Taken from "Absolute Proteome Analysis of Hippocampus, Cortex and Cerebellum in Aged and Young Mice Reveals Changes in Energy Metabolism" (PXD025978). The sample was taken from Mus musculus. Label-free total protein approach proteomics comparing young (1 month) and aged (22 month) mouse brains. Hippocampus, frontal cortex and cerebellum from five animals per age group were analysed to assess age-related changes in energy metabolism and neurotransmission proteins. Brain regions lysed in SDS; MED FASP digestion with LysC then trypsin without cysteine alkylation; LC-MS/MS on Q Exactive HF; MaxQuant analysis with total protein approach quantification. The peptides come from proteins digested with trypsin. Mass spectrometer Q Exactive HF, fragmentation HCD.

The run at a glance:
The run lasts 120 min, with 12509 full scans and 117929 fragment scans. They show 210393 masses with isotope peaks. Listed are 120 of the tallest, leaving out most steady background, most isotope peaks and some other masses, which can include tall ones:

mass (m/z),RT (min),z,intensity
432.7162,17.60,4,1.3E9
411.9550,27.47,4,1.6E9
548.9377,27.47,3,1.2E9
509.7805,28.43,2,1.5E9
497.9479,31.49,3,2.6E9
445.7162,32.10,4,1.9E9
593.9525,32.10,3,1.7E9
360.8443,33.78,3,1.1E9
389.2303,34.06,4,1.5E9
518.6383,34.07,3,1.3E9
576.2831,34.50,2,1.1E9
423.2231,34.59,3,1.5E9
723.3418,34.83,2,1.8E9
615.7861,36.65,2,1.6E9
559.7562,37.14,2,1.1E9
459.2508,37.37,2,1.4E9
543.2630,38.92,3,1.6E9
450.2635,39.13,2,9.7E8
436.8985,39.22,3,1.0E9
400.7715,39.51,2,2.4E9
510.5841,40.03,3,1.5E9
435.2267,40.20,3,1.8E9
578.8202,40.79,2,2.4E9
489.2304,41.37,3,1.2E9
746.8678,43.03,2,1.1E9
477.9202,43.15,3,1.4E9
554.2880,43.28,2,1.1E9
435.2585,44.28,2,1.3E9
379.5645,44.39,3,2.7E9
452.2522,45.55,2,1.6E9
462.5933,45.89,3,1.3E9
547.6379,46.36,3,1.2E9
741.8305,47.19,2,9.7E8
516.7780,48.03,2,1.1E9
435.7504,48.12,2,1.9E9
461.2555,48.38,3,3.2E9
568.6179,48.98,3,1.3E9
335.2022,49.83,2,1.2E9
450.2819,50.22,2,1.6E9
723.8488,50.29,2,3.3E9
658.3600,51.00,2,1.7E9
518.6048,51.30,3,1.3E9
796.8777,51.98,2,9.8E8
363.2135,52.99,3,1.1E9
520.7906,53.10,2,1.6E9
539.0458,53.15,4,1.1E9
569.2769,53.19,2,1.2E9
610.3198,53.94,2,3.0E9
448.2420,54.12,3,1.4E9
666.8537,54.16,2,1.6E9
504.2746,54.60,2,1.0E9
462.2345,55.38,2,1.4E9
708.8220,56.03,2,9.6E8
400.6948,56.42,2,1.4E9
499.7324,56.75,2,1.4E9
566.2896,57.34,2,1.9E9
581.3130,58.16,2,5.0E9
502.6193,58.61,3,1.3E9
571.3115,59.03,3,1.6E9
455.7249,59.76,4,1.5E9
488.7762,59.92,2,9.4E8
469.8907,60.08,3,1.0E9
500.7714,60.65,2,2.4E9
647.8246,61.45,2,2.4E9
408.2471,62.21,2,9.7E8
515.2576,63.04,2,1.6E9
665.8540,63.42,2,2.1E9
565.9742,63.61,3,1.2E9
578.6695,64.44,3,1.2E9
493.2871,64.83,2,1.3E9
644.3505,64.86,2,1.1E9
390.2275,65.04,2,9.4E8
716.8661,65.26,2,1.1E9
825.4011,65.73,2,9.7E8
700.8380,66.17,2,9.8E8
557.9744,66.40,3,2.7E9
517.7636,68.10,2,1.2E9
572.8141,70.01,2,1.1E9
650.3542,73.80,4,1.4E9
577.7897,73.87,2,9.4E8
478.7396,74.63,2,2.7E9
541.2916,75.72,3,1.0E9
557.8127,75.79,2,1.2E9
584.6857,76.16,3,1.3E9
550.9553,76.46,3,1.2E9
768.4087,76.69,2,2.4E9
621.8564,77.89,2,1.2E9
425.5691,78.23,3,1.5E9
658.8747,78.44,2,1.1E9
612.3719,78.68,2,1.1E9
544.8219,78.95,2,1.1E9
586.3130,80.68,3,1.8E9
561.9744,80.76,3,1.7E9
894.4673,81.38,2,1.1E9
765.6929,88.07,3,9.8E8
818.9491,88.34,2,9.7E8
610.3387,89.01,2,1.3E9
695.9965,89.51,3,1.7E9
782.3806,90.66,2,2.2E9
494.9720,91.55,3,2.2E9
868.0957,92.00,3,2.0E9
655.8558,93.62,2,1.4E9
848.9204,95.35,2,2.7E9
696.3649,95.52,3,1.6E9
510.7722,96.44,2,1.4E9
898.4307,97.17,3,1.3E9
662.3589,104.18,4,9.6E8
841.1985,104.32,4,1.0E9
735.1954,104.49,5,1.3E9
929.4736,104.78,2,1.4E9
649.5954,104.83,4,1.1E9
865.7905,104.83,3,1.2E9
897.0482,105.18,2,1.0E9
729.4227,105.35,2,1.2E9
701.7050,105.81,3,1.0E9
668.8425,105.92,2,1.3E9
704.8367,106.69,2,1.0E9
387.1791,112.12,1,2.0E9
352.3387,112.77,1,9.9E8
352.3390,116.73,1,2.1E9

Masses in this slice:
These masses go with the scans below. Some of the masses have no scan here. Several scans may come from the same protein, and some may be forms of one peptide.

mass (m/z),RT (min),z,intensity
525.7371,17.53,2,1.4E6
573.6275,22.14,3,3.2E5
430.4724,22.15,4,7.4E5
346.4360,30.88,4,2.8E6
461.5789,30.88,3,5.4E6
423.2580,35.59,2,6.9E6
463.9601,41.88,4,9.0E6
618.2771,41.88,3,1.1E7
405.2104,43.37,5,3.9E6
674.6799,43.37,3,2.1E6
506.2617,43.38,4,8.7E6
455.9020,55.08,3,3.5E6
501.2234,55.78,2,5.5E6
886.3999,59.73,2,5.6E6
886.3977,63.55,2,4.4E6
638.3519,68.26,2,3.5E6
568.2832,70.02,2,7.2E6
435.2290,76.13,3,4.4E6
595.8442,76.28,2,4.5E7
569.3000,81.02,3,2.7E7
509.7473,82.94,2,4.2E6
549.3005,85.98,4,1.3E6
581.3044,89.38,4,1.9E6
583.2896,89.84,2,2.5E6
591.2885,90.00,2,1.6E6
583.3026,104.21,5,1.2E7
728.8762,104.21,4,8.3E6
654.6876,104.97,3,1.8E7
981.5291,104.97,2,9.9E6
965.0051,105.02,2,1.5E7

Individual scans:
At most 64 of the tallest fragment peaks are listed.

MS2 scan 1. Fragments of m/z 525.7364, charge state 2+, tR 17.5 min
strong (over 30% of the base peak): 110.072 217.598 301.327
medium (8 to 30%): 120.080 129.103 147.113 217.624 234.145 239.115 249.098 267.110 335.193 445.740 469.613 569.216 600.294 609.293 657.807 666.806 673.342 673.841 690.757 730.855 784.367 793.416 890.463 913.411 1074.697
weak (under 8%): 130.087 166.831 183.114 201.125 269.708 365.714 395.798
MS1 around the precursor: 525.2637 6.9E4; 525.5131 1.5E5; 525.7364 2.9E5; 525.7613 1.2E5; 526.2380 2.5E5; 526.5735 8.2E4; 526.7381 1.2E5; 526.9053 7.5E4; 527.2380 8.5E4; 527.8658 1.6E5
Fragment ions: 147.113 [y1 +K] | 234.145 [y2 +S] | 335.193 [y3 +T] | 784.367 [y8] | 913.411 [y9 +E] | 267.110 [b2 +HE] | 569.216 [b6] | 129.103 [y1-H2O] | 130.087 [y1-NH3] | 249.098 [b2-H2O] | 239.115 [a2] | 110.072 [H immonium] | 120.080 [F immonium]
What it could be:
  HECGAAFTSK (prob. 0.99)

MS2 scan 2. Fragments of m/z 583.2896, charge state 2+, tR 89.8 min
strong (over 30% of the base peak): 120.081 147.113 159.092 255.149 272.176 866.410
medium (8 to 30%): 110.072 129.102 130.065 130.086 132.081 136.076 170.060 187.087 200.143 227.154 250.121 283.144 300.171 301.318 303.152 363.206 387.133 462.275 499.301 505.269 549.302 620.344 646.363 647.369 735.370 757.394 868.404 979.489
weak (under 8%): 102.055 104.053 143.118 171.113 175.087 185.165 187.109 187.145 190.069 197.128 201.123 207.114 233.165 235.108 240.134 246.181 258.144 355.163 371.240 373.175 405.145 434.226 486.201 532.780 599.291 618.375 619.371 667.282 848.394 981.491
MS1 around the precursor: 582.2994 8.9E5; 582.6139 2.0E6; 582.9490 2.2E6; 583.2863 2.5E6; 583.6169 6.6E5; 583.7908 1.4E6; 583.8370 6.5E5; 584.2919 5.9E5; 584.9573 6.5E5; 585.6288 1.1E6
Fragment ions: 147.113 [y1 +K] | 250.121 [y2 +C] | 363.206 [y3 +L] | 462.275 [y4 +V] | 620.344 [y6 +GT] | 735.370 [y7 +D] | 866.410 [y8 +M] | 979.489 [y9 +L] | 300.171 [b2 +WL] | 129.102 [y1-H2O] | 130.086 [y1-NH3] | 848.394 [y8-H2O] | 272.176 [a2] | 201.123 [internal TV] | 240.134 [internal GTV-H2O] | 258.144 [internal GTV] | 373.175 [internal DGTV] | 405.145 [internal MDGT] | 104.053 [M immonium] | 159.092 [W immonium]
What it could be:
  WLMDGTVLCK (prob. 0.99)

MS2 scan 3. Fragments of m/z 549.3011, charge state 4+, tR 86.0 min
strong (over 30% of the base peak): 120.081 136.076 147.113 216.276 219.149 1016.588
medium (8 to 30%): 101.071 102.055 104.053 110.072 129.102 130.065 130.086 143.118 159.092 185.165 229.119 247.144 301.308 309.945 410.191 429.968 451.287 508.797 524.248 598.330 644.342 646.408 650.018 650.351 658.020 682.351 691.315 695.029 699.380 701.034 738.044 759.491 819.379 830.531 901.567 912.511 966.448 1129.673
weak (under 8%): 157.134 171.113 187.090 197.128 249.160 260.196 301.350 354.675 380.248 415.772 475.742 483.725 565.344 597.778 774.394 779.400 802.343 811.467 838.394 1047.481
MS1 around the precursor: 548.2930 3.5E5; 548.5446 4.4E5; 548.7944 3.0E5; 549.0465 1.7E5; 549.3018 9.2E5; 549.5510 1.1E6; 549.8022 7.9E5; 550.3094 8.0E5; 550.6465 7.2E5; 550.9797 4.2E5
Fragment ions: 147.113 [y1 +K] | 646.408 [y5] | 759.491 [y6 +I] | 380.248 [y6^2] | 830.531 [y7 +A] | 415.772 [y7^2] | 901.567 [y8 +A] | 451.287 [y8^2] | 1016.588 [y9 +D] | 508.797 [y9^2] | 1129.673 [y10 +I] | 565.344 [y10^2] | 650.018 [y16^3] | 247.144 [b2 +VF] | 774.394 [b6] | 129.102 [y1-H2O] | 130.086 [y1-NH3] | 524.248 [b8-H2O^2] | 219.149 [a2] | 229.119 [internal ID] | 101.071 [Q immonium] | 104.053 [M immonium] | 120.081 [F immonium] | 136.076 [Y immonium] | 650.351 [y16^3+i]
What it could be:
  VFQDRQYQIDAAIVRIMK (prob. 0.99)

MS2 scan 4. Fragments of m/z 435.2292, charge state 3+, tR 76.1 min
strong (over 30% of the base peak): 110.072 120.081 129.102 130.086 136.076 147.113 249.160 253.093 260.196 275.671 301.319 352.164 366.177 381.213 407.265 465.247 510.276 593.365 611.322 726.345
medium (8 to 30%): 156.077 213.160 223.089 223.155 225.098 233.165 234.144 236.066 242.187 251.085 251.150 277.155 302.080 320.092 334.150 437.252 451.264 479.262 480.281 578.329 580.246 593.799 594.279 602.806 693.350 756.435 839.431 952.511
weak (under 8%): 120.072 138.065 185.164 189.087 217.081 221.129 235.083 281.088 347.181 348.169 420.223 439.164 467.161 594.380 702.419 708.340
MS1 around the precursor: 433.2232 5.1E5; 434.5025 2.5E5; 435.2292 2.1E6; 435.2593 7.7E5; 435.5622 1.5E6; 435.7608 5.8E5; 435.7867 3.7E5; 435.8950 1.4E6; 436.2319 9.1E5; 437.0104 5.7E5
Fragment ions: 147.113 [y1 +K] | 260.196 [y2 +L] | 407.265 [y3 +F] | 510.276 [y4 +C] | 611.322 [y5 +T] | 726.345 [y6 +D] | 839.431 [y7 +I] | 420.223 [y7^2] | 952.511 [y8 +I] | 602.806 [y10^2 +DH] | 352.164 [b3 +VDH] | 465.247 [b4 +I] | 578.329 [b5 +I] | 693.350 [b6 +D] | 347.181 [b6^2] | 129.102 [y1-H2O] | 130.086 [y1-NH3] | 242.187 [y2-H2O] | 708.340 [y6-H2O] | 593.799 [y10-H2O^2] | 334.150 [b3-H2O] | 437.252 [a4] | 189.087 [internal DT-CO] | 217.081 [internal DT] | 223.089 [internal CF-CO] | 223.155 [internal HI-CO] | 225.098 [internal DH-CO] | 251.085 [internal CF] | 251.150 [internal HI] | 253.093 [internal DH] | 302.080 [internal DTC-H2O] | 320.092 [internal DTC] | 366.177 [internal DHI] | 467.161 [internal DTCF] | 479.262 [internal DHII] | 110.072 [H immonium] | 120.081 [F immonium]
What it could be:
  VDHIIDTCFLK (prob. 0.99)

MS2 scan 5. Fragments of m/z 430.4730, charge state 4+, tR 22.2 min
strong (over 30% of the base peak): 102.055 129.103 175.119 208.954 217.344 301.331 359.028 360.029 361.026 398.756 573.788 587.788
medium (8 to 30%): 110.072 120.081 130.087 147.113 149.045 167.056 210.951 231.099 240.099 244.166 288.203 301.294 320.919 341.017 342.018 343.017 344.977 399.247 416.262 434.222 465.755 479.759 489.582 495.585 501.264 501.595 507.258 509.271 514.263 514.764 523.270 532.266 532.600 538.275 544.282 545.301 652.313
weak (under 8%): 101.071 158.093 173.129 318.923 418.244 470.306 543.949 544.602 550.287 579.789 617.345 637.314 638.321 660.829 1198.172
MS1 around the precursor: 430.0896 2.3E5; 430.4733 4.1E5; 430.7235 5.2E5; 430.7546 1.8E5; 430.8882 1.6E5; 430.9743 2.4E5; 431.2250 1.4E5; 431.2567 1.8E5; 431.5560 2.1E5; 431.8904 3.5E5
Fragment ions: 175.119 [y1 +R] | 288.203 [y2 +L] | 416.262 [y3 +Q] | 545.301 [y4 +E] | 507.258 [y12^3] | 479.759 [b8^2] | 523.270 [b9^2 +S] | 587.788 [b10^2 +E] | 652.313 [b11^2 +E] | 158.093 [y1-NH3] | 514.263 [b9-H2O^2] | 101.071 [Q immonium] | 102.055 [E immonium] | 120.081 [F immonium] | 514.764 [b9-H2O^2+i]
What it could be:
  AQQNRRGFSEEQLR (prob. 0.95)

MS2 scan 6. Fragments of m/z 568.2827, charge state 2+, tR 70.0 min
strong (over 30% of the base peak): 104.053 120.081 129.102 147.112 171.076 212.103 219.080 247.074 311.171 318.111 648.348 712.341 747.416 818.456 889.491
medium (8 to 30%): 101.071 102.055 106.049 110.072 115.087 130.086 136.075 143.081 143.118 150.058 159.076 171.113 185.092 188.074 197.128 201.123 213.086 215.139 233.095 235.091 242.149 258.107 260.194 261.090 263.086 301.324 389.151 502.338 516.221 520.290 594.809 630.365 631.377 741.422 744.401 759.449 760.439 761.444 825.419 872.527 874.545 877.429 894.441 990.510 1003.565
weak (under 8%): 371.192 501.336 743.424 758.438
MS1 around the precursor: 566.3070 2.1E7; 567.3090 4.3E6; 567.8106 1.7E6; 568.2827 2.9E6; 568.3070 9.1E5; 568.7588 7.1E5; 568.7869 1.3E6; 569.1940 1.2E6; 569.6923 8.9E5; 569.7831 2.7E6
Fragment ions: 150.058 [y1 +M] | 520.290 [y4 +RTL] | 648.348 [y5 +Q] | 747.416 [y6 +V] | 818.456 [y7 +A] | 889.491 [y8 +A] | 247.074 [b2 +DM] | 318.111 [b3 +A] | 389.151 [b4 +A] | 219.080 [a2] | 242.149 [internal AAV] | 101.071 [Q immonium] | 104.053 [M immonium]
What it could be:
  DMAAVQRTLM (prob. 0.99)

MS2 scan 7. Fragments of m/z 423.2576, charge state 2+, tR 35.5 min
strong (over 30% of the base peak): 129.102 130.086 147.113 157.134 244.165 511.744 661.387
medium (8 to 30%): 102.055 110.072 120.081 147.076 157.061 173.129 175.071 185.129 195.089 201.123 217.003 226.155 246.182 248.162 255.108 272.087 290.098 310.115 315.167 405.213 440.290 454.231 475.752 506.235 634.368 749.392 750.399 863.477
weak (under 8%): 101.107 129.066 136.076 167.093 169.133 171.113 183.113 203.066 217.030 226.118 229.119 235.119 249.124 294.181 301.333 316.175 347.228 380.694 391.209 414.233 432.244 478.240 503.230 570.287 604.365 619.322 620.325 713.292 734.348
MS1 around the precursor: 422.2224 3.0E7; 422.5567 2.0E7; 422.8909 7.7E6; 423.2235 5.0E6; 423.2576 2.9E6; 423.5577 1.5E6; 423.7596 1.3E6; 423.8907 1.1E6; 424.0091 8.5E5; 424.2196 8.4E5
Fragment ions: 147.113 [y1 +K] | 248.162 [y2 +T] | 347.228 [y3 +V] | 604.365 [y6 +SVA] | 661.387 [y7 +G] | 185.129 [b2 +AL] | 129.102 [y1-H2O] | 130.086 [y1-NH3] | 201.123 [y4-NH3^2] | 157.134 [a2] | 315.167 [internal GSVA] | 101.107 [K immonium]
What it could be:
  ALGSVAVTK (prob. 0.99)

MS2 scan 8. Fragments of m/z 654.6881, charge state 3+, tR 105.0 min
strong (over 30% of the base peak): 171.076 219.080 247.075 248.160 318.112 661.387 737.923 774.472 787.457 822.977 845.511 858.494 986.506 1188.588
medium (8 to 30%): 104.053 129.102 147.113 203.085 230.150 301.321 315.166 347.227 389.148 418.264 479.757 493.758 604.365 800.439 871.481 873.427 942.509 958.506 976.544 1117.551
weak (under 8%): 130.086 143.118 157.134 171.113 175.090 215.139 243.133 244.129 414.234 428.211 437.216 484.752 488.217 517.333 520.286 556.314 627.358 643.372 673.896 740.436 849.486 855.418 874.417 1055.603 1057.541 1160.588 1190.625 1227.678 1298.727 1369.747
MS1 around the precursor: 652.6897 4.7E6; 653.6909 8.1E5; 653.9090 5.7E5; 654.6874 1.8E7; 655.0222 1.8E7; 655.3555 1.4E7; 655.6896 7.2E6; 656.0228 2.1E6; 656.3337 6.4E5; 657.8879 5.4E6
Compared with scan 6, this peptide measures about 826.49 Da heavier. Shared peaks include scan 6's b2, b3 and b4. Moved by the same mass: that scan's y1 to 976.544 (y10 here).
Fragment ions: 147.113 [y1 +K] | 248.160 [y2 +T] | 347.227 [y3 +V] | 418.264 [y4 +A] | 517.333 [y5 +V] | 604.365 [y6 +S] | 661.387 [y7 +G] | 774.472 [y8 +L] | 845.511 [y9 +A] | 976.544 [y10 +M] | 673.896 [y13^2 +RTL] | 737.923 [y14^2 +Q] | 787.457 [y15^2 +V] | 822.977 [y16^2 +A] | 858.494 [y17^2 +A] | 247.075 [b2 +DM] | 318.112 [b3 +A] | 389.148 [b4 +A] | 488.217 [b5 +V] | 873.427 [b8 +QRT] | 437.216 [b8^2] | 986.506 [b9 +L] | 493.758 [b9^2] | 1117.551 [b10 +M] | 1188.588 [b11 +A] | 129.102 [y1-H2O] | 130.086 [y1-NH3] | 230.150 [y2-H2O] | 643.372 [y7-H2O] | 849.486 [y17-H2O^2] | 855.418 [b8-H2O] | 428.211 [b8-H2O^2] | 484.752 [b9-H2O^2] | 219.080 [a2] | 1160.588 [a11] | 143.118 [internal AV-CO] | 171.113 [internal AV] | 175.090 [internal MA-CO] | 203.085 [internal MA] | 215.139 [internal TL] | 244.129 [internal GSV] | 315.166 [internal GSVA] | 104.053 [M immonium]
What it could be:
  DMAAVQRTLMALGSVAVTK (prob. 0.99)

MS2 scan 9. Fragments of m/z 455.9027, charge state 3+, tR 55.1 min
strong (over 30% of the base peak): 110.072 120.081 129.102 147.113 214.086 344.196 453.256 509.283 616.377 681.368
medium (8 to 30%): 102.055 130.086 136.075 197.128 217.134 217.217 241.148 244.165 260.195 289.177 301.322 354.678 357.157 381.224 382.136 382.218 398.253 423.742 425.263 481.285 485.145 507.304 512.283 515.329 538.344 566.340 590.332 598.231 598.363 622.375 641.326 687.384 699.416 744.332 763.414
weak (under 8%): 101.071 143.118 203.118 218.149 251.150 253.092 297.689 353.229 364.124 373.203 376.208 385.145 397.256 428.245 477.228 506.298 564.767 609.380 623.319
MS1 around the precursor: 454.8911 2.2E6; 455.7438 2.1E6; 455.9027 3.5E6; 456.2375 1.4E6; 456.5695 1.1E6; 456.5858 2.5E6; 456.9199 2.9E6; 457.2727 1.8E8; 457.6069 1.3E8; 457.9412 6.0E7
Fragment ions: 147.113 [y1 +K] | 260.195 [y2 +I] | 397.256 [y3 +H] | 512.283 [y4 +D] | 641.326 [y5 +E] | 744.332 [y6 +C] | 381.224 [b3 +[-17.0265]-QLR] | 509.283 [b4 +Q] | 129.102 [y1-H2O] | 130.086 [y1-NH3] | 623.319 [y5-H2O] | 354.678 [b6-NH3^2] | 197.128 [a2] | 353.229 [a3] | 481.285 [a4] | 364.124 [internal EDH-H2O] | 382.136 [internal EDH] | 398.253 [internal LRQ] | 485.145 [internal CEDH] | 101.071 [Q immonium] | 102.055 [E immonium] | 110.072 [H immonium]
What it could be:
  [-17.0265]-QLRQICEDHIK (prob. 0.99)

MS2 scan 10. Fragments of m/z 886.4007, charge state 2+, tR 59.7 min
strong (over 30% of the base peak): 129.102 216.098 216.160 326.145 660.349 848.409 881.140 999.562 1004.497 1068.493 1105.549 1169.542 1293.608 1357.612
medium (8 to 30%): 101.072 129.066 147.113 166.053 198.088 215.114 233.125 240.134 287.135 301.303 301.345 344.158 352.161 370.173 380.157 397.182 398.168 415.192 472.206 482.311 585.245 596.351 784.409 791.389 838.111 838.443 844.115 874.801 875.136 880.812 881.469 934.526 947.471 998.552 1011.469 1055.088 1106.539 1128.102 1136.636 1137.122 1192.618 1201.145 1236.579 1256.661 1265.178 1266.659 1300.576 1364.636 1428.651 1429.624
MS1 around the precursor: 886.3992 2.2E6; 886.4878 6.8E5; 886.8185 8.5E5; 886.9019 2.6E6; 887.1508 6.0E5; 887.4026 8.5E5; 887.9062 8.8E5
Fragment ions: 166.053 [y1 +M[+15.9949]] | 660.349 [y5] | 791.389 [y6 +M] | 848.409 [y7 +G] | 1011.469 [y8 +Y] | 1068.493 [y9 +G] | 1169.542 [y10 +T] | 1300.576 [y11 +M] | 1357.612 [y12 +G] | 1428.651 [y13 +A] | 129.066 [b2 +GA] | 216.098 [b3 +S] | 344.158 [b4 +Q] | 415.192 [b5 +A] | 596.351 [y5-CH4SO] | 784.409 [y7-CH4SO] | 947.471 [y8-CH4SO] | 1004.497 [y9-CH4SO] | 1105.549 [y10-CH4SO] | 1236.579 [y11-CH4SO] | 1293.608 [y12-CH4SO] | 1364.636 [y13-CH4SO] | 198.088 [b3-H2O] | 326.145 [b4-H2O] | 397.182 [b5-H2O] | 398.168 [b5-NH3] | 585.245 [b7-H2O] | 101.072 [a2] | 287.135 [internal ASQ]
What it could be:
  GASQAGMTGYGMPRQIM[+15.9949] (prob. 0.99)

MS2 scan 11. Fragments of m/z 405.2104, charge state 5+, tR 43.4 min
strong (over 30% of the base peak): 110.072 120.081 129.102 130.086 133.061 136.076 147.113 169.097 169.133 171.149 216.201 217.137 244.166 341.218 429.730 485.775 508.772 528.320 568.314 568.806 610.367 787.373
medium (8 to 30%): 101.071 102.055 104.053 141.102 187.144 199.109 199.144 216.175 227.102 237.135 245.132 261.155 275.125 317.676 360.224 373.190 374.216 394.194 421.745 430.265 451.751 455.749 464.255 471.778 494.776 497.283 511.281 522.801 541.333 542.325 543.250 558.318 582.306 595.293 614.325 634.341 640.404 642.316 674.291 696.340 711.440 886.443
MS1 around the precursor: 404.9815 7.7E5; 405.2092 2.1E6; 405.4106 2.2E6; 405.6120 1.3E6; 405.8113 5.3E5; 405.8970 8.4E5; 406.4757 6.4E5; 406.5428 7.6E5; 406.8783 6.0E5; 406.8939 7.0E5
Fragment ions: 147.113 [y1 +K] | 261.155 [y2 +N] | 360.224 [y3 +V] | 497.283 [y4 +H] | 634.341 [y5 +H] | 317.676 [y5^2] | 374.216 [y6^2 +L] | 455.749 [y7^2 +Y] | 245.132 [b2 +LM] | 373.190 [b3 +Q] | 787.373 [b6 +ERE] | 394.194 [b6^2] | 886.443 [b7 +V] | 129.102 [y1-H2O] | 130.086 [y1-NH3] | 217.137 [a2] | 543.250 [internal QERE] | 101.071 [Q immonium] | 102.055 [E immonium] | 104.053 [M immonium] | 110.072 [H immonium] | 136.076 [Y immonium]
What it could be:
  LMQEREVPEYLHHVNK (prob. 0.99)

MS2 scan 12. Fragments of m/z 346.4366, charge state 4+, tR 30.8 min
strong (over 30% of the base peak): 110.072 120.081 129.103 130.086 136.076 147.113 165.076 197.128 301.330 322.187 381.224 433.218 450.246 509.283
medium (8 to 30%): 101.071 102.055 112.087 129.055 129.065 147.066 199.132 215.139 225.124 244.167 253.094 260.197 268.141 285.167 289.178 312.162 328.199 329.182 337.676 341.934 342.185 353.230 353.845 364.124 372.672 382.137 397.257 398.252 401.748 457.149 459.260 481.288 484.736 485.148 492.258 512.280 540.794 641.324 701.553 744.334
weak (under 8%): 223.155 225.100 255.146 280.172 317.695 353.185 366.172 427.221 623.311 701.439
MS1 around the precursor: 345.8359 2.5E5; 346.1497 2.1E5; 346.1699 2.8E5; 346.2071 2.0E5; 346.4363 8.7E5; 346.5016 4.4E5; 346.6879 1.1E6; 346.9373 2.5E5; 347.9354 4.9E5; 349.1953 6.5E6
Compared with scan 9, this peptide measures about 17.03 Da heavier. The peaks in common include scan 9's y1, y2, y3, y4, y5 and y6. Shifted by that mass: that scan's b3 to 398.252.
Fragment ions: 147.113 [y1 +K] | 260.197 [y2 +I] | 397.257 [y3 +H] | 199.132 [y3^2] | 512.280 [y4 +D] | 641.324 [y5 +E] | 744.334 [y6 +C] | 372.672 [y6^2] | 398.252 [b3 +QLR] | 129.103 [y1-H2O] | 130.086 [y1-NH3] | 623.311 [y5-H2O] | 312.162 [y5-H2O^2] | 225.124 [b2-NH3] | 381.224 [b3-NH3] | 509.283 [b4-NH3] | 255.146 [b4-NH3^2] | 427.221 [b7-H2O^2] | 484.736 [b8-H2O^2] | 101.071 [a1] | 341.934 [p-H2O^4] | 342.185 [p-NH3^4] | 364.124 [internal EDH-H2O] | 382.137 [internal EDH] | 485.148 [internal CEDH] | 102.055 [E immonium] | 110.072 [H immonium] | 112.087 [R-NH3 immonium]
What it could be:
  QLRQICEDHIK (prob. 0.99)

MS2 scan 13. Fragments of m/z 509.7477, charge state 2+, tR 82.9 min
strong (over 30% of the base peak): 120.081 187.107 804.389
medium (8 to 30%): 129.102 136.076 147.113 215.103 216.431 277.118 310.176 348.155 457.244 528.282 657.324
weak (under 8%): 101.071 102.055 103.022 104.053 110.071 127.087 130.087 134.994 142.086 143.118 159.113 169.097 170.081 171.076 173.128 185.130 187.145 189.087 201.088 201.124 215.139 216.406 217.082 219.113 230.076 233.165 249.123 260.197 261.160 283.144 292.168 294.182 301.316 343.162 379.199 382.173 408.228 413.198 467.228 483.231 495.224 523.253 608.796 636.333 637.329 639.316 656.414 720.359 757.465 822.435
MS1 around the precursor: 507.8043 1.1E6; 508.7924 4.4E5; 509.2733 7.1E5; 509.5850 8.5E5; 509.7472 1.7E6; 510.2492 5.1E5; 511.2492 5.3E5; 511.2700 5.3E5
Fragment ions: 147.113 [y1 +K] | 310.176 [y2 +Y] | 457.244 [y3 +F] | 528.282 [y4 +A] | 657.324 [y5 +E] | 804.389 [y6 +F] | 215.103 [b2 +DV] | 129.102 [y1-H2O] | 130.087 [y1-NH3] | 292.168 [y2-H2O] | 639.316 [y5-H2O] | 187.107 [a2] | 201.088 [internal EA] | 219.113 [internal AF] | 249.123 [internal FE-CO] | 277.118 [internal FE] | 348.155 [internal FEA] | 382.173 [internal AFY] | 495.224 [internal FEAF] | 102.055 [E immonium] | 120.081 [F immonium] | 136.076 [Y immonium]
What it could be:
  DVFEAFYK (prob. 0.99)

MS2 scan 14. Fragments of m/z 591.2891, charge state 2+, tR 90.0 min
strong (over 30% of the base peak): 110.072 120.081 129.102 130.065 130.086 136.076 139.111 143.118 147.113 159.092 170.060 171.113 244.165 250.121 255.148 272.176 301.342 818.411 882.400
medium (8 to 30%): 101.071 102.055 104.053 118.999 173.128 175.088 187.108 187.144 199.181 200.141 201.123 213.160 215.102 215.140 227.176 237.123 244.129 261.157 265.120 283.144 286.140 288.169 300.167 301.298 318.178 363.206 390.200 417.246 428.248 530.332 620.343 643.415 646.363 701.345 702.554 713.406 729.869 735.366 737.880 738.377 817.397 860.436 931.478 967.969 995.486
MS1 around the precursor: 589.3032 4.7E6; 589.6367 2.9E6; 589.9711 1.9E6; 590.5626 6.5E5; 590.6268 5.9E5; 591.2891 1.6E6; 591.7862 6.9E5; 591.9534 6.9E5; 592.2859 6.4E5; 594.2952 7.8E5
Against scan 2, this peptide measures about 16.00 Da heavier. Shared peaks include scan 2's b2, y1, y2, y3, y6 and y7. Moved by the same mass: scan 2's y8 to 882.400, y9 to 995.486.
Fragment ions: 147.113 [y1 +K] | 250.121 [y2 +C] | 363.206 [y3 +L] | 620.343 [y6 +GTV] | 735.366 [y7 +D] | 882.400 [y8 +M[+15.9949]] | 995.486 [y9 +L] | 300.167 [b2 +WL] | 129.102 [y1-H2O] | 130.086 [y1-NH3] | 272.176 [a2] | 104.053 [M immonium] | 159.092 [W immonium]
What it could be:
  WLM[+15.9949]DGTVLCK (prob. 0.99)

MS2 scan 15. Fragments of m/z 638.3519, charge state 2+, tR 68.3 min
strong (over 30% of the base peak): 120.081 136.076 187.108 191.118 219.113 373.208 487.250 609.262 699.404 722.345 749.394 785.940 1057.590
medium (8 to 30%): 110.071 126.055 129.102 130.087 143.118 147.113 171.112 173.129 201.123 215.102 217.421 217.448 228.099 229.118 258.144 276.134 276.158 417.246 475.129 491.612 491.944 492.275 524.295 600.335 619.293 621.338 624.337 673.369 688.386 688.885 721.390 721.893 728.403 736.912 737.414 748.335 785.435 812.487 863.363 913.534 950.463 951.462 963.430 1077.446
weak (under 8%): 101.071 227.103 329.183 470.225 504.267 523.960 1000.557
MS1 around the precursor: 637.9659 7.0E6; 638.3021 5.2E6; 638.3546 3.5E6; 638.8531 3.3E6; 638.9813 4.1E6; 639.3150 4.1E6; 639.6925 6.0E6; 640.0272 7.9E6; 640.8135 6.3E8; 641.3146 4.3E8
Fragment ions: 147.113 [y1 +K] | 276.158 [y2 +E] | 373.208 [y3 +P] | 487.250 [y4 +N] | 600.335 [y5 +I] | 699.404 [y6 +V] | 812.487 [y7 +I] | 913.534 [y8 +T] | 1057.590 [y10 +GS] | 219.113 [b2 +AF] | 276.134 [b3 +G] | 129.102 [y1-H2O] | 130.087 [y1-NH3] | 258.144 [y2-H2O] | 470.225 [y4-NH3] | 492.275 [y9-NH3^2] | 191.118 [a2] | 120.081 [F immonium]
What it could be:
  AFGSTIVINPEK (prob. 0.99)

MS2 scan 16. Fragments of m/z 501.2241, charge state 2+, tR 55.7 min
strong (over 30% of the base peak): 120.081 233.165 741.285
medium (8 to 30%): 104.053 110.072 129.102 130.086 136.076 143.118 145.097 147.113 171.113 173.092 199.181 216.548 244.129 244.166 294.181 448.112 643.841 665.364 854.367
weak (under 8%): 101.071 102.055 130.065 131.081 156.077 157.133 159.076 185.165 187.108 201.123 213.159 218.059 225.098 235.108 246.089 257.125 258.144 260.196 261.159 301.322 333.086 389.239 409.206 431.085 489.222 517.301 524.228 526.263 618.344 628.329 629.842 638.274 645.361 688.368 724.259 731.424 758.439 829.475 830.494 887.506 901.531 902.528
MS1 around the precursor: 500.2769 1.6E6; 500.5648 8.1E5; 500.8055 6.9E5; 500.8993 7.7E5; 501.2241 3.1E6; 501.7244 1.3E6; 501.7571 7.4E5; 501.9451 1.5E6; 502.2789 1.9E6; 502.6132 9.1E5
Fragment ions: 147.113 [y1 +K] | 294.181 [y2 +F] | 409.206 [y3 +D] | 524.228 [y4 +D] | 638.274 [y5 +N] | 741.285 [y6 +C] | 854.367 [y7 +I] | 261.159 [b2 +FI] | 129.102 [y1-H2O] | 130.086 [y1-NH3] | 724.259 [y6-NH3] | 233.165 [a2] | 218.059 [internal CN] | 333.086 [internal CND] | 448.112 [internal CNDD] | 120.081 [F immonium]
What it could be:
  FICNDDFK (prob. 0.99)

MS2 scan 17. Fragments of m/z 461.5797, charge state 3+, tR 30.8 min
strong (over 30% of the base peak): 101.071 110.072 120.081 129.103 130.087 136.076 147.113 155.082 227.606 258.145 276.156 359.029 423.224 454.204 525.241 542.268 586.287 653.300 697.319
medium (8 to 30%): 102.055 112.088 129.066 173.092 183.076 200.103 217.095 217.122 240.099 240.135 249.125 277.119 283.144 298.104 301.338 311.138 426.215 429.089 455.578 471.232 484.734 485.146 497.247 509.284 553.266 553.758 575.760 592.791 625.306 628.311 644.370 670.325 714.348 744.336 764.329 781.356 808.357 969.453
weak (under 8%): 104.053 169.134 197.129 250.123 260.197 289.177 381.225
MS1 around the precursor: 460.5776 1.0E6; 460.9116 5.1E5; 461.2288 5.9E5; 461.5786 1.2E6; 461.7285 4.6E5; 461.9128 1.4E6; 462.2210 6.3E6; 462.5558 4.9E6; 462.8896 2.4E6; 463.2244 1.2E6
Same neutral mass as scan 12, in a different charge state and at about the same time. Shared peaks include that scan's y1, y2 and y6.
Fragment ions: 147.113 [y1 +K] | 260.197 [y2 +I] | 744.336 [y6] | 129.103 [y1-H2O] | 130.087 [y1-NH3] | 381.225 [b3-NH3] | 509.284 [b4-NH3] | 969.453 [b8-NH3] | 484.734 [b8-H2O^2] | 553.266 [b9-H2O^2] | 553.758 [b9-NH3^2] | 101.071 [a1] | 455.578 [p-H2O^3] | 102.055 [E immonium] | 110.072 [H immonium] | 112.088 [R-NH3 immonium]
What it could be:
  QLRQICEDHIK (prob. 0.90)

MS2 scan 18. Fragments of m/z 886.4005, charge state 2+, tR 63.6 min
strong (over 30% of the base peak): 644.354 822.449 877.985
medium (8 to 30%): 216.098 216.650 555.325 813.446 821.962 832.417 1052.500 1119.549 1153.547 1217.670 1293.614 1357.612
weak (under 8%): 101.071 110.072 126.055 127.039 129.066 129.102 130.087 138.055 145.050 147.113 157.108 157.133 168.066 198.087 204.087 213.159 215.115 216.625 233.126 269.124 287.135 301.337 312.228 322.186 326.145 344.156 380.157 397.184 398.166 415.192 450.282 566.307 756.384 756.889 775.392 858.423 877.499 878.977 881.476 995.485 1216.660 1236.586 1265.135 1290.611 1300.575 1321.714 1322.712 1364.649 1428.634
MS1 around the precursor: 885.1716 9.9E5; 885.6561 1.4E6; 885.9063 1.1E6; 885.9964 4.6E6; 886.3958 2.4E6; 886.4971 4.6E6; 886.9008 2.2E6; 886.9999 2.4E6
Same precursor as scan 10, but 4 min later. A modification may sit on another residue here, which would move the fragments between the two sites. Shared peaks include that scan's b2, b3, b4, b5, y11, y12 and y13.
Fragment ions: 644.354 [y5] | 775.392 [y6 +M] | 832.417 [y7 +G] | 995.485 [y8 +Y] | 1052.500 [y9 +G] | 1153.547 [y10 +T] | 1300.575 [y11 +M[+15.9949]] | 1357.612 [y12 +G] | 1428.634 [y13 +A] | 129.066 [b2 +GA] | 216.098 [b3 +S] | 344.156 [b4 +Q] | 415.192 [b5 +A] | 1236.586 [y11-CH4SO] | 1293.614 [y12-CH4SO] | 1364.649 [y13-CH4SO] | 198.087 [b3-H2O] | 326.145 [b4-H2O] | 397.184 [b5-H2O] | 398.166 [b5-NH3] | 101.071 [a2] | 269.124 [internal ASQ-H2O] | 287.135 [internal ASQ]
What it could be:
  GASQAGM[+15.9949]TGYGMPRQIM (prob. 0.99)

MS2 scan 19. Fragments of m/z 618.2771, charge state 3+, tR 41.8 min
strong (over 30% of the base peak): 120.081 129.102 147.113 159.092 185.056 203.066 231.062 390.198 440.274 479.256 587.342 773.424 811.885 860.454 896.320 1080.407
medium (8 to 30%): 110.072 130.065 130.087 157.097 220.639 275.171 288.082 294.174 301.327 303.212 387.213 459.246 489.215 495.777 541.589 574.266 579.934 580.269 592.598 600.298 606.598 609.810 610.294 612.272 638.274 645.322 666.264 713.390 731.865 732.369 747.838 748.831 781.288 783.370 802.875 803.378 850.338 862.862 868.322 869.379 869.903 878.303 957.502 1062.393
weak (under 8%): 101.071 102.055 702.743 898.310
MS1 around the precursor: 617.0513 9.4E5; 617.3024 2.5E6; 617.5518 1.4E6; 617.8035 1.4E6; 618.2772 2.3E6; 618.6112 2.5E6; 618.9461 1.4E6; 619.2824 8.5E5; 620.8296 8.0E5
Fragment ions: 147.113 [y1 +K] | 303.212 [y2 +R] | 440.274 [y3 +H] | 220.639 [y3^2] | 587.342 [y4 +F] | 294.174 [y4^2] | 773.424 [y5 +W] | 387.213 [y5^2] | 860.454 [y6 +S] | 957.502 [y7 +P] | 479.256 [y7^2] | 731.865 [y11^2] | 783.370 [y12^2 +C] | 811.885 [y13^2 +G] | 541.589 [y13^3] | 579.934 [y14^3 +D] | 231.062 [b2 +DD] | 288.082 [b3 +G] | 896.320 [b8] | 1080.407 [b10 +PS] | 129.102 [y1-H2O] | 130.087 [y1-NH3] | 802.875 [y13-H2O^2] | 803.378 [y13-NH3^2] | 878.303 [b8-H2O] | 1062.393 [b10-H2O] | 203.066 [a2] | 868.322 [a8] | 612.272 [p-H2O^3] | 102.055 [E immonium] | 110.072 [H immonium] | 120.081 [F immonium] | 159.092 [W immonium] | 580.269 [y14^3+i] | 732.369 [y11^2+i]
What it could be:
  DDGCYRGEPSWFHRK (prob. 0.99)

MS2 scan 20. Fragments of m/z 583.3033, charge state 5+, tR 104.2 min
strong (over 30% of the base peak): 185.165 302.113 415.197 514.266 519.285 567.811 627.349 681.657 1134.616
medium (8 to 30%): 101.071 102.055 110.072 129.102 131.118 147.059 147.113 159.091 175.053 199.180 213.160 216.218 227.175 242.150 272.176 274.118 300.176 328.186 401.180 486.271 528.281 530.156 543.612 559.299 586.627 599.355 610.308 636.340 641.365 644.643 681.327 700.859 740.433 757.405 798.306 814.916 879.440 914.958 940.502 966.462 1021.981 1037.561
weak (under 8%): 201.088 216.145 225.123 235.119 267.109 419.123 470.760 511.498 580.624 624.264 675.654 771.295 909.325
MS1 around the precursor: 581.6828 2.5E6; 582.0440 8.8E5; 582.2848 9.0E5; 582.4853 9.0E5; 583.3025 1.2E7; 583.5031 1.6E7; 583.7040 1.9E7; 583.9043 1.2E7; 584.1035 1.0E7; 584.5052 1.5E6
Fragment ions: 147.113 [y1 +K] | 559.299 [y4 +HFQ] | 940.502 [y8] | 470.760 [y8^2] | 1037.561 [y9 +P] | 519.285 [y9^2] | 1134.616 [y10 +P] | 567.811 [y10^2] | 636.340 [y11^2 +H] | 700.859 [y12^2 +E] | 757.405 [y13^2 +I] | 814.916 [y14^2 +D] | 543.612 [y14^3] | 879.440 [y15^2 +E] | 586.627 [y15^3] | 914.958 [y16^2 +A] | 610.308 [y16^3] | 966.462 [y17^2 +C] | 644.643 [y17^3] | 213.160 [b2 +LV] | 328.186 [b3 +D] | 514.266 [b4 +W] | 627.349 [b5 +I] | 740.433 [b6 +I] | 129.102 [y1-H2O] | 1021.981 [y18-NH3^2] | 185.165 [a2] | 486.271 [a4] | 599.355 [a5] | 147.059 [internal CA-CO] | 175.053 [internal CA] | 199.180 [internal II-CO] | 201.088 [internal AE] | 227.175 [internal II] | 235.119 [internal HP] | 242.150 [internal LQ] | 267.109 [internal EH] | 274.118 [internal DW-CO] | 302.113 [internal DW] | 401.180 [internal VDW] | 415.197 [internal DWI] | 419.123 [internal CAED] | 528.281 [internal DWII] | 101.071 [Q immonium] | 102.055 [E immonium] | 110.072 [H immonium] | 159.091 [W immonium]
What it could be:
  LVDWIILQCAEDIEHPPPGRAHFQK (prob. 0.99)

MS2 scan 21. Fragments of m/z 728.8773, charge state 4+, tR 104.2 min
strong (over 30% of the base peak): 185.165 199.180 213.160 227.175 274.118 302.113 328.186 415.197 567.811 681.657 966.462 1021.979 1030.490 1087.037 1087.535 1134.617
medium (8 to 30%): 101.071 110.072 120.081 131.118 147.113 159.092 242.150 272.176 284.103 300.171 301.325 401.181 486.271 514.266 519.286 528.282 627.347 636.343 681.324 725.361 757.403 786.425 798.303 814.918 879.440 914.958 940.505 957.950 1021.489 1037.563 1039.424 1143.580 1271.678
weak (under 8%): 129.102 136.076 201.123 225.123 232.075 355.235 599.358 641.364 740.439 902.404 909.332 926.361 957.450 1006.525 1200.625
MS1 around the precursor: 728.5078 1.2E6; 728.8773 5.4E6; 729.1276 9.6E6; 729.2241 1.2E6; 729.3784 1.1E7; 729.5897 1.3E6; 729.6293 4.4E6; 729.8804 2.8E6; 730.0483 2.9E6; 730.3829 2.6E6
Same neutral mass as scan 20, in a different charge state and at about the same time. The peaks in common include that scan's y10, y10^2, y11^2, y13^2, y14^2, y15^2, y16^2 and y17^2.
Fragment ions: 147.113 [y1 +K] | 940.505 [y8] | 1037.563 [y9 +P] | 519.286 [y9^2] | 1134.617 [y10 +P] | 567.811 [y10^2] | 1271.678 [y11 +H] | 636.343 [y11^2] | 757.403 [y13^2 +IE] | 814.918 [y14^2 +D] | 879.440 [y15^2 +E] | 914.958 [y16^2 +A] | 966.462 [y17^2 +C] | 1030.490 [y18^2 +Q] | 1087.037 [y19^2 +L] | 1143.580 [y20^2 +I] | 213.160 [b2 +LV] | 328.186 [b3 +D] | 514.266 [b4 +W] | 627.347 [b5 +I] | 740.439 [b6 +I] | 129.102 [y1-H2O] | 957.450 [y17-H2O^2] | 957.950 [y17-NH3^2] | 1021.489 [y18-H2O^2] | 1021.979 [y18-NH3^2] | 185.165 [a2] | 486.271 [a4] | 599.358 [a5] | 199.180 [internal II-CO] | 227.175 [internal II] | 232.075 [internal QC] | 242.150 [internal LQ] | 272.176 [internal WI-CO] | 274.118 [internal DW-CO] | 300.171 [internal WI] | 302.113 [internal DW] | 355.235 [internal ILQ] | 401.181 [internal VDW] | 415.197 [internal DWI] | 528.282 [internal DWII] | 101.071 [Q immonium] | 110.072 [H immonium] | 120.081 [F immonium] | 159.092 [W immonium] | 1087.535 [y19^2+i]
What it could be:
  LVDWIILQCAEDIEHPPPGRAHFQK (prob. 0.99)

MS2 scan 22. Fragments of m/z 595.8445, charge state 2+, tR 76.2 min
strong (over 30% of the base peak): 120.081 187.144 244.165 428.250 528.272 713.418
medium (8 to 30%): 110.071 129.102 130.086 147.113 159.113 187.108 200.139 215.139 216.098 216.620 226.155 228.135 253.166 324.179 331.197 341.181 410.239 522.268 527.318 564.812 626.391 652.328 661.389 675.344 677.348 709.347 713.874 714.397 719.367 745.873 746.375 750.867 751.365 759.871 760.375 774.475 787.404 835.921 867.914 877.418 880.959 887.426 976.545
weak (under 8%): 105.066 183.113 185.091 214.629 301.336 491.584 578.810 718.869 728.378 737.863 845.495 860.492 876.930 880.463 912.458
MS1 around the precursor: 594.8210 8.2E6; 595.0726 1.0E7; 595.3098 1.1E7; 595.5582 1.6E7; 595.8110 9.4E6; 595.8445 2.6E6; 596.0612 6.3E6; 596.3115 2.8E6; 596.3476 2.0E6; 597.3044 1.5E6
Compared with scan 8, this peptide measures about 771.37 Da lighter. Recurring here: scan 8's y1, y7, y8 and y10. Moved by the same mass: that scan's b9 to 215.139 (b2 here).
Fragment ions: 147.113 [y1 +K] | 661.389 [y7] | 331.197 [y7^2] | 774.475 [y8 +L] | 976.545 [y10 +MA] | 215.139 [b2 +TL] | 129.102 [y1-H2O] | 130.086 [y1-NH3] | 187.144 [a2]
What it could be:
  TLMALGSVAVTK (prob. 0.90)

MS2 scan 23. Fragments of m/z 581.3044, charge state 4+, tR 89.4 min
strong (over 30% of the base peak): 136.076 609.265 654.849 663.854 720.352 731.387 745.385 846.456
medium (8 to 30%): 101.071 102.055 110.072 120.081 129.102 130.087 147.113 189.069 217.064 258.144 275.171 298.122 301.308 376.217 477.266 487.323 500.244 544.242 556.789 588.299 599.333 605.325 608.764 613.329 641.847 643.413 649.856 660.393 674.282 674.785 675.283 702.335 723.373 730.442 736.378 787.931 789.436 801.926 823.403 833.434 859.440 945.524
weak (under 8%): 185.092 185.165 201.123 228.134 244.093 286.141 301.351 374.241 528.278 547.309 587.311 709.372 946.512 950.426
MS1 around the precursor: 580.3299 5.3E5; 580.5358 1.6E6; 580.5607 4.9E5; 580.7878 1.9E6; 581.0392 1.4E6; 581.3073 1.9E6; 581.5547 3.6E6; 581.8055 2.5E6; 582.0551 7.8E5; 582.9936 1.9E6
Fragment ions: 147.113 [y1 +K] | 275.171 [y2 +Q] | 376.217 [y3 +T] | 477.266 [y4 +T] | 605.325 [y5 +Q] | 720.352 [y6 +D] | 833.434 [y7 +L] | 528.278 [b4] | 500.244 [b8^2] | 556.789 [b9^2 +L] | 613.329 [b10^2 +I] | 663.854 [b11^2 +T] | 745.385 [b12^2 +Y] | 801.926 [b13^2 +L] | 859.440 [b14^2 +D] | 129.102 [y1-H2O] | 130.087 [y1-NH3] | 258.144 [y2-NH3] | 587.311 [y5-H2O] | 588.299 [y5-NH3] | 702.335 [y6-H2O] | 654.849 [b11-H2O^2] | 736.378 [b12-H2O^2] | 244.093 [internal DQ] | 101.071 [Q immonium] | 102.055 [E immonium] | 136.076 [Y immonium]
What it could be:
  RLEEEADRLITYLDQTTQK (prob. 0.99)

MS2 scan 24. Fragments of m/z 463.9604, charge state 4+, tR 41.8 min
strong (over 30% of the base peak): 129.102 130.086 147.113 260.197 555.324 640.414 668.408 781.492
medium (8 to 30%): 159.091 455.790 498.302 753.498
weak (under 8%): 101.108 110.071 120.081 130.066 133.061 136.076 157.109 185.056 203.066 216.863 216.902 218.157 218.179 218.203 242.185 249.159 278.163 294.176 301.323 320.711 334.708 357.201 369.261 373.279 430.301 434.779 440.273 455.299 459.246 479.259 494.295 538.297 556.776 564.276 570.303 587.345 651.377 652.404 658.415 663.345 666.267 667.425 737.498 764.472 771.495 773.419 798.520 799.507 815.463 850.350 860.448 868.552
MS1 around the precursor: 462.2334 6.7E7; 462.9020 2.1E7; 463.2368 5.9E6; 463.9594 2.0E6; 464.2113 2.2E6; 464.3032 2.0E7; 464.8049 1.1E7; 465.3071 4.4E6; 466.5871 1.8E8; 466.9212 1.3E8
The same neutral mass as scan 19, at another charge and at about the same time. Shared peaks include scan 19's y1, y3, y4, y4^2, y5, y6 and y7^2.
Fragment ions: 147.113 [y1 +K] | 440.273 [y3 +HR] | 587.345 [y4 +F] | 294.176 [y4^2] | 773.419 [y5 +W] | 860.448 [y6 +S] | 479.259 [y7^2 +P] | 129.102 [y1-H2O] | 130.086 [y1-NH3] | 570.303 [y4-NH3] | 203.066 [a2] | 101.108 [K immonium] | 110.071 [H immonium] | 120.081 [F immonium] | 136.076 [Y immonium] | 159.091 [W immonium]
What it could be:
  DDGCYRGEPSWFHRK (prob. 0.90)
Likely also present: RIVEGILK (2+, m/z 464.30): 260.197 [y2] | 369.261 [b3] | 373.279 [y3] | 430.301 [y4] | 498.302 [b4] | 555.324 [b5] | 658.415 [y6] | 668.408 [b6] | 771.495 [y7] | 781.492 [b7]

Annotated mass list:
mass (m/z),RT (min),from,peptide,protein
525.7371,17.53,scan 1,HECGAAFTSK,Cul4b (or a close relative)
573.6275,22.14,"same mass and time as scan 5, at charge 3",AQQNRRGFSEEQLR,Tagln3
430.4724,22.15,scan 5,AQQNRRGFSEEQLR,Tagln3
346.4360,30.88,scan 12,QLRQICEDHIK,Cul4b
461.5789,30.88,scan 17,QLRQICEDHIK,Cul4b
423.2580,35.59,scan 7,ALGSVAVTK,Tagln3
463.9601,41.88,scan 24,DDGCYRGEPSWFHRK,Tagln3
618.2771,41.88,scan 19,DDGCYRGEPSWFHRK,Tagln3
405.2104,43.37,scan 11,LMQEREVPEYLHHVNK,Cul4b
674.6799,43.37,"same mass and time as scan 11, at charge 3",LMQEREVPEYLHHVNK,Cul4b
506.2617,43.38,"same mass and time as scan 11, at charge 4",LMQEREVPEYLHHVNK,Cul4b
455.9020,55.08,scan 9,[-17.0265]-QLRQICEDHIK,Cul4b
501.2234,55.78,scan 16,FICNDDFK,Cul4b
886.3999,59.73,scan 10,GASQAGMTGYGMPRQIM[+15.9949],Tagln3
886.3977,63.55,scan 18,GASQAGM[+15.9949]TGYGMPRQIM,Tagln3
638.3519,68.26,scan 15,AFGSTIVINPEK,Cul4b
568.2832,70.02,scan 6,DMAAVQRTLM,Tagln3 (or a close relative)
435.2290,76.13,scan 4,VDHIIDTCFLK,Cul4b
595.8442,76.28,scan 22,TLMALGSVAVTK,Tagln3
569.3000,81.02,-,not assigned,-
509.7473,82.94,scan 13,DVFEAFYK,Cul4b (or a close relative)
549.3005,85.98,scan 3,VFQDRQYQIDAAIVRIMK,Cul4b (or a close relative)
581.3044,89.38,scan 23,RLEEEADRLITYLDQTTQK,Cul4b
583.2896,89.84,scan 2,WLMDGTVLCK,Tagln3
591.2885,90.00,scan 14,WLM[+15.9949]DGTVLCK,Tagln3
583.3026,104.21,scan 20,LVDWIILQCAEDIEHPPPGRAHFQK,Tagln3
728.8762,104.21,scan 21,LVDWIILQCAEDIEHPPPGRAHFQK,Tagln3
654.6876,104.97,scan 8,DMAAVQRTLMALGSVAVTK,Tagln3
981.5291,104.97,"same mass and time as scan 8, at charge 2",DMAAVQRTLMALGSVAVTK,Tagln3
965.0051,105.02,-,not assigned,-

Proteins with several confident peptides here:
- Scans 1, 3, 4, 9, 11, 12, 13, 15, 16, 17 and 23: 9 peptides of Cullin-4B (Cul4b, A2A432). These scans cover residues 316-326, 461-495, 557-568, 583-593, 658-665, 692-701, 865-872 and 899-916 of its 970 residues. 3 of the peptides could also come from a close relative.
- Scans 2, 5, 6, 7, 8, 10, 14, 18, 19, 20, 21, 22 and 24: 9 peptides of Transgelin-3 (Tagln3, Q9R1Q8). These scans cover residues 30-64, 121-168 and 183-199 of its 199 residues. 1 of the peptides could also come from a close relative.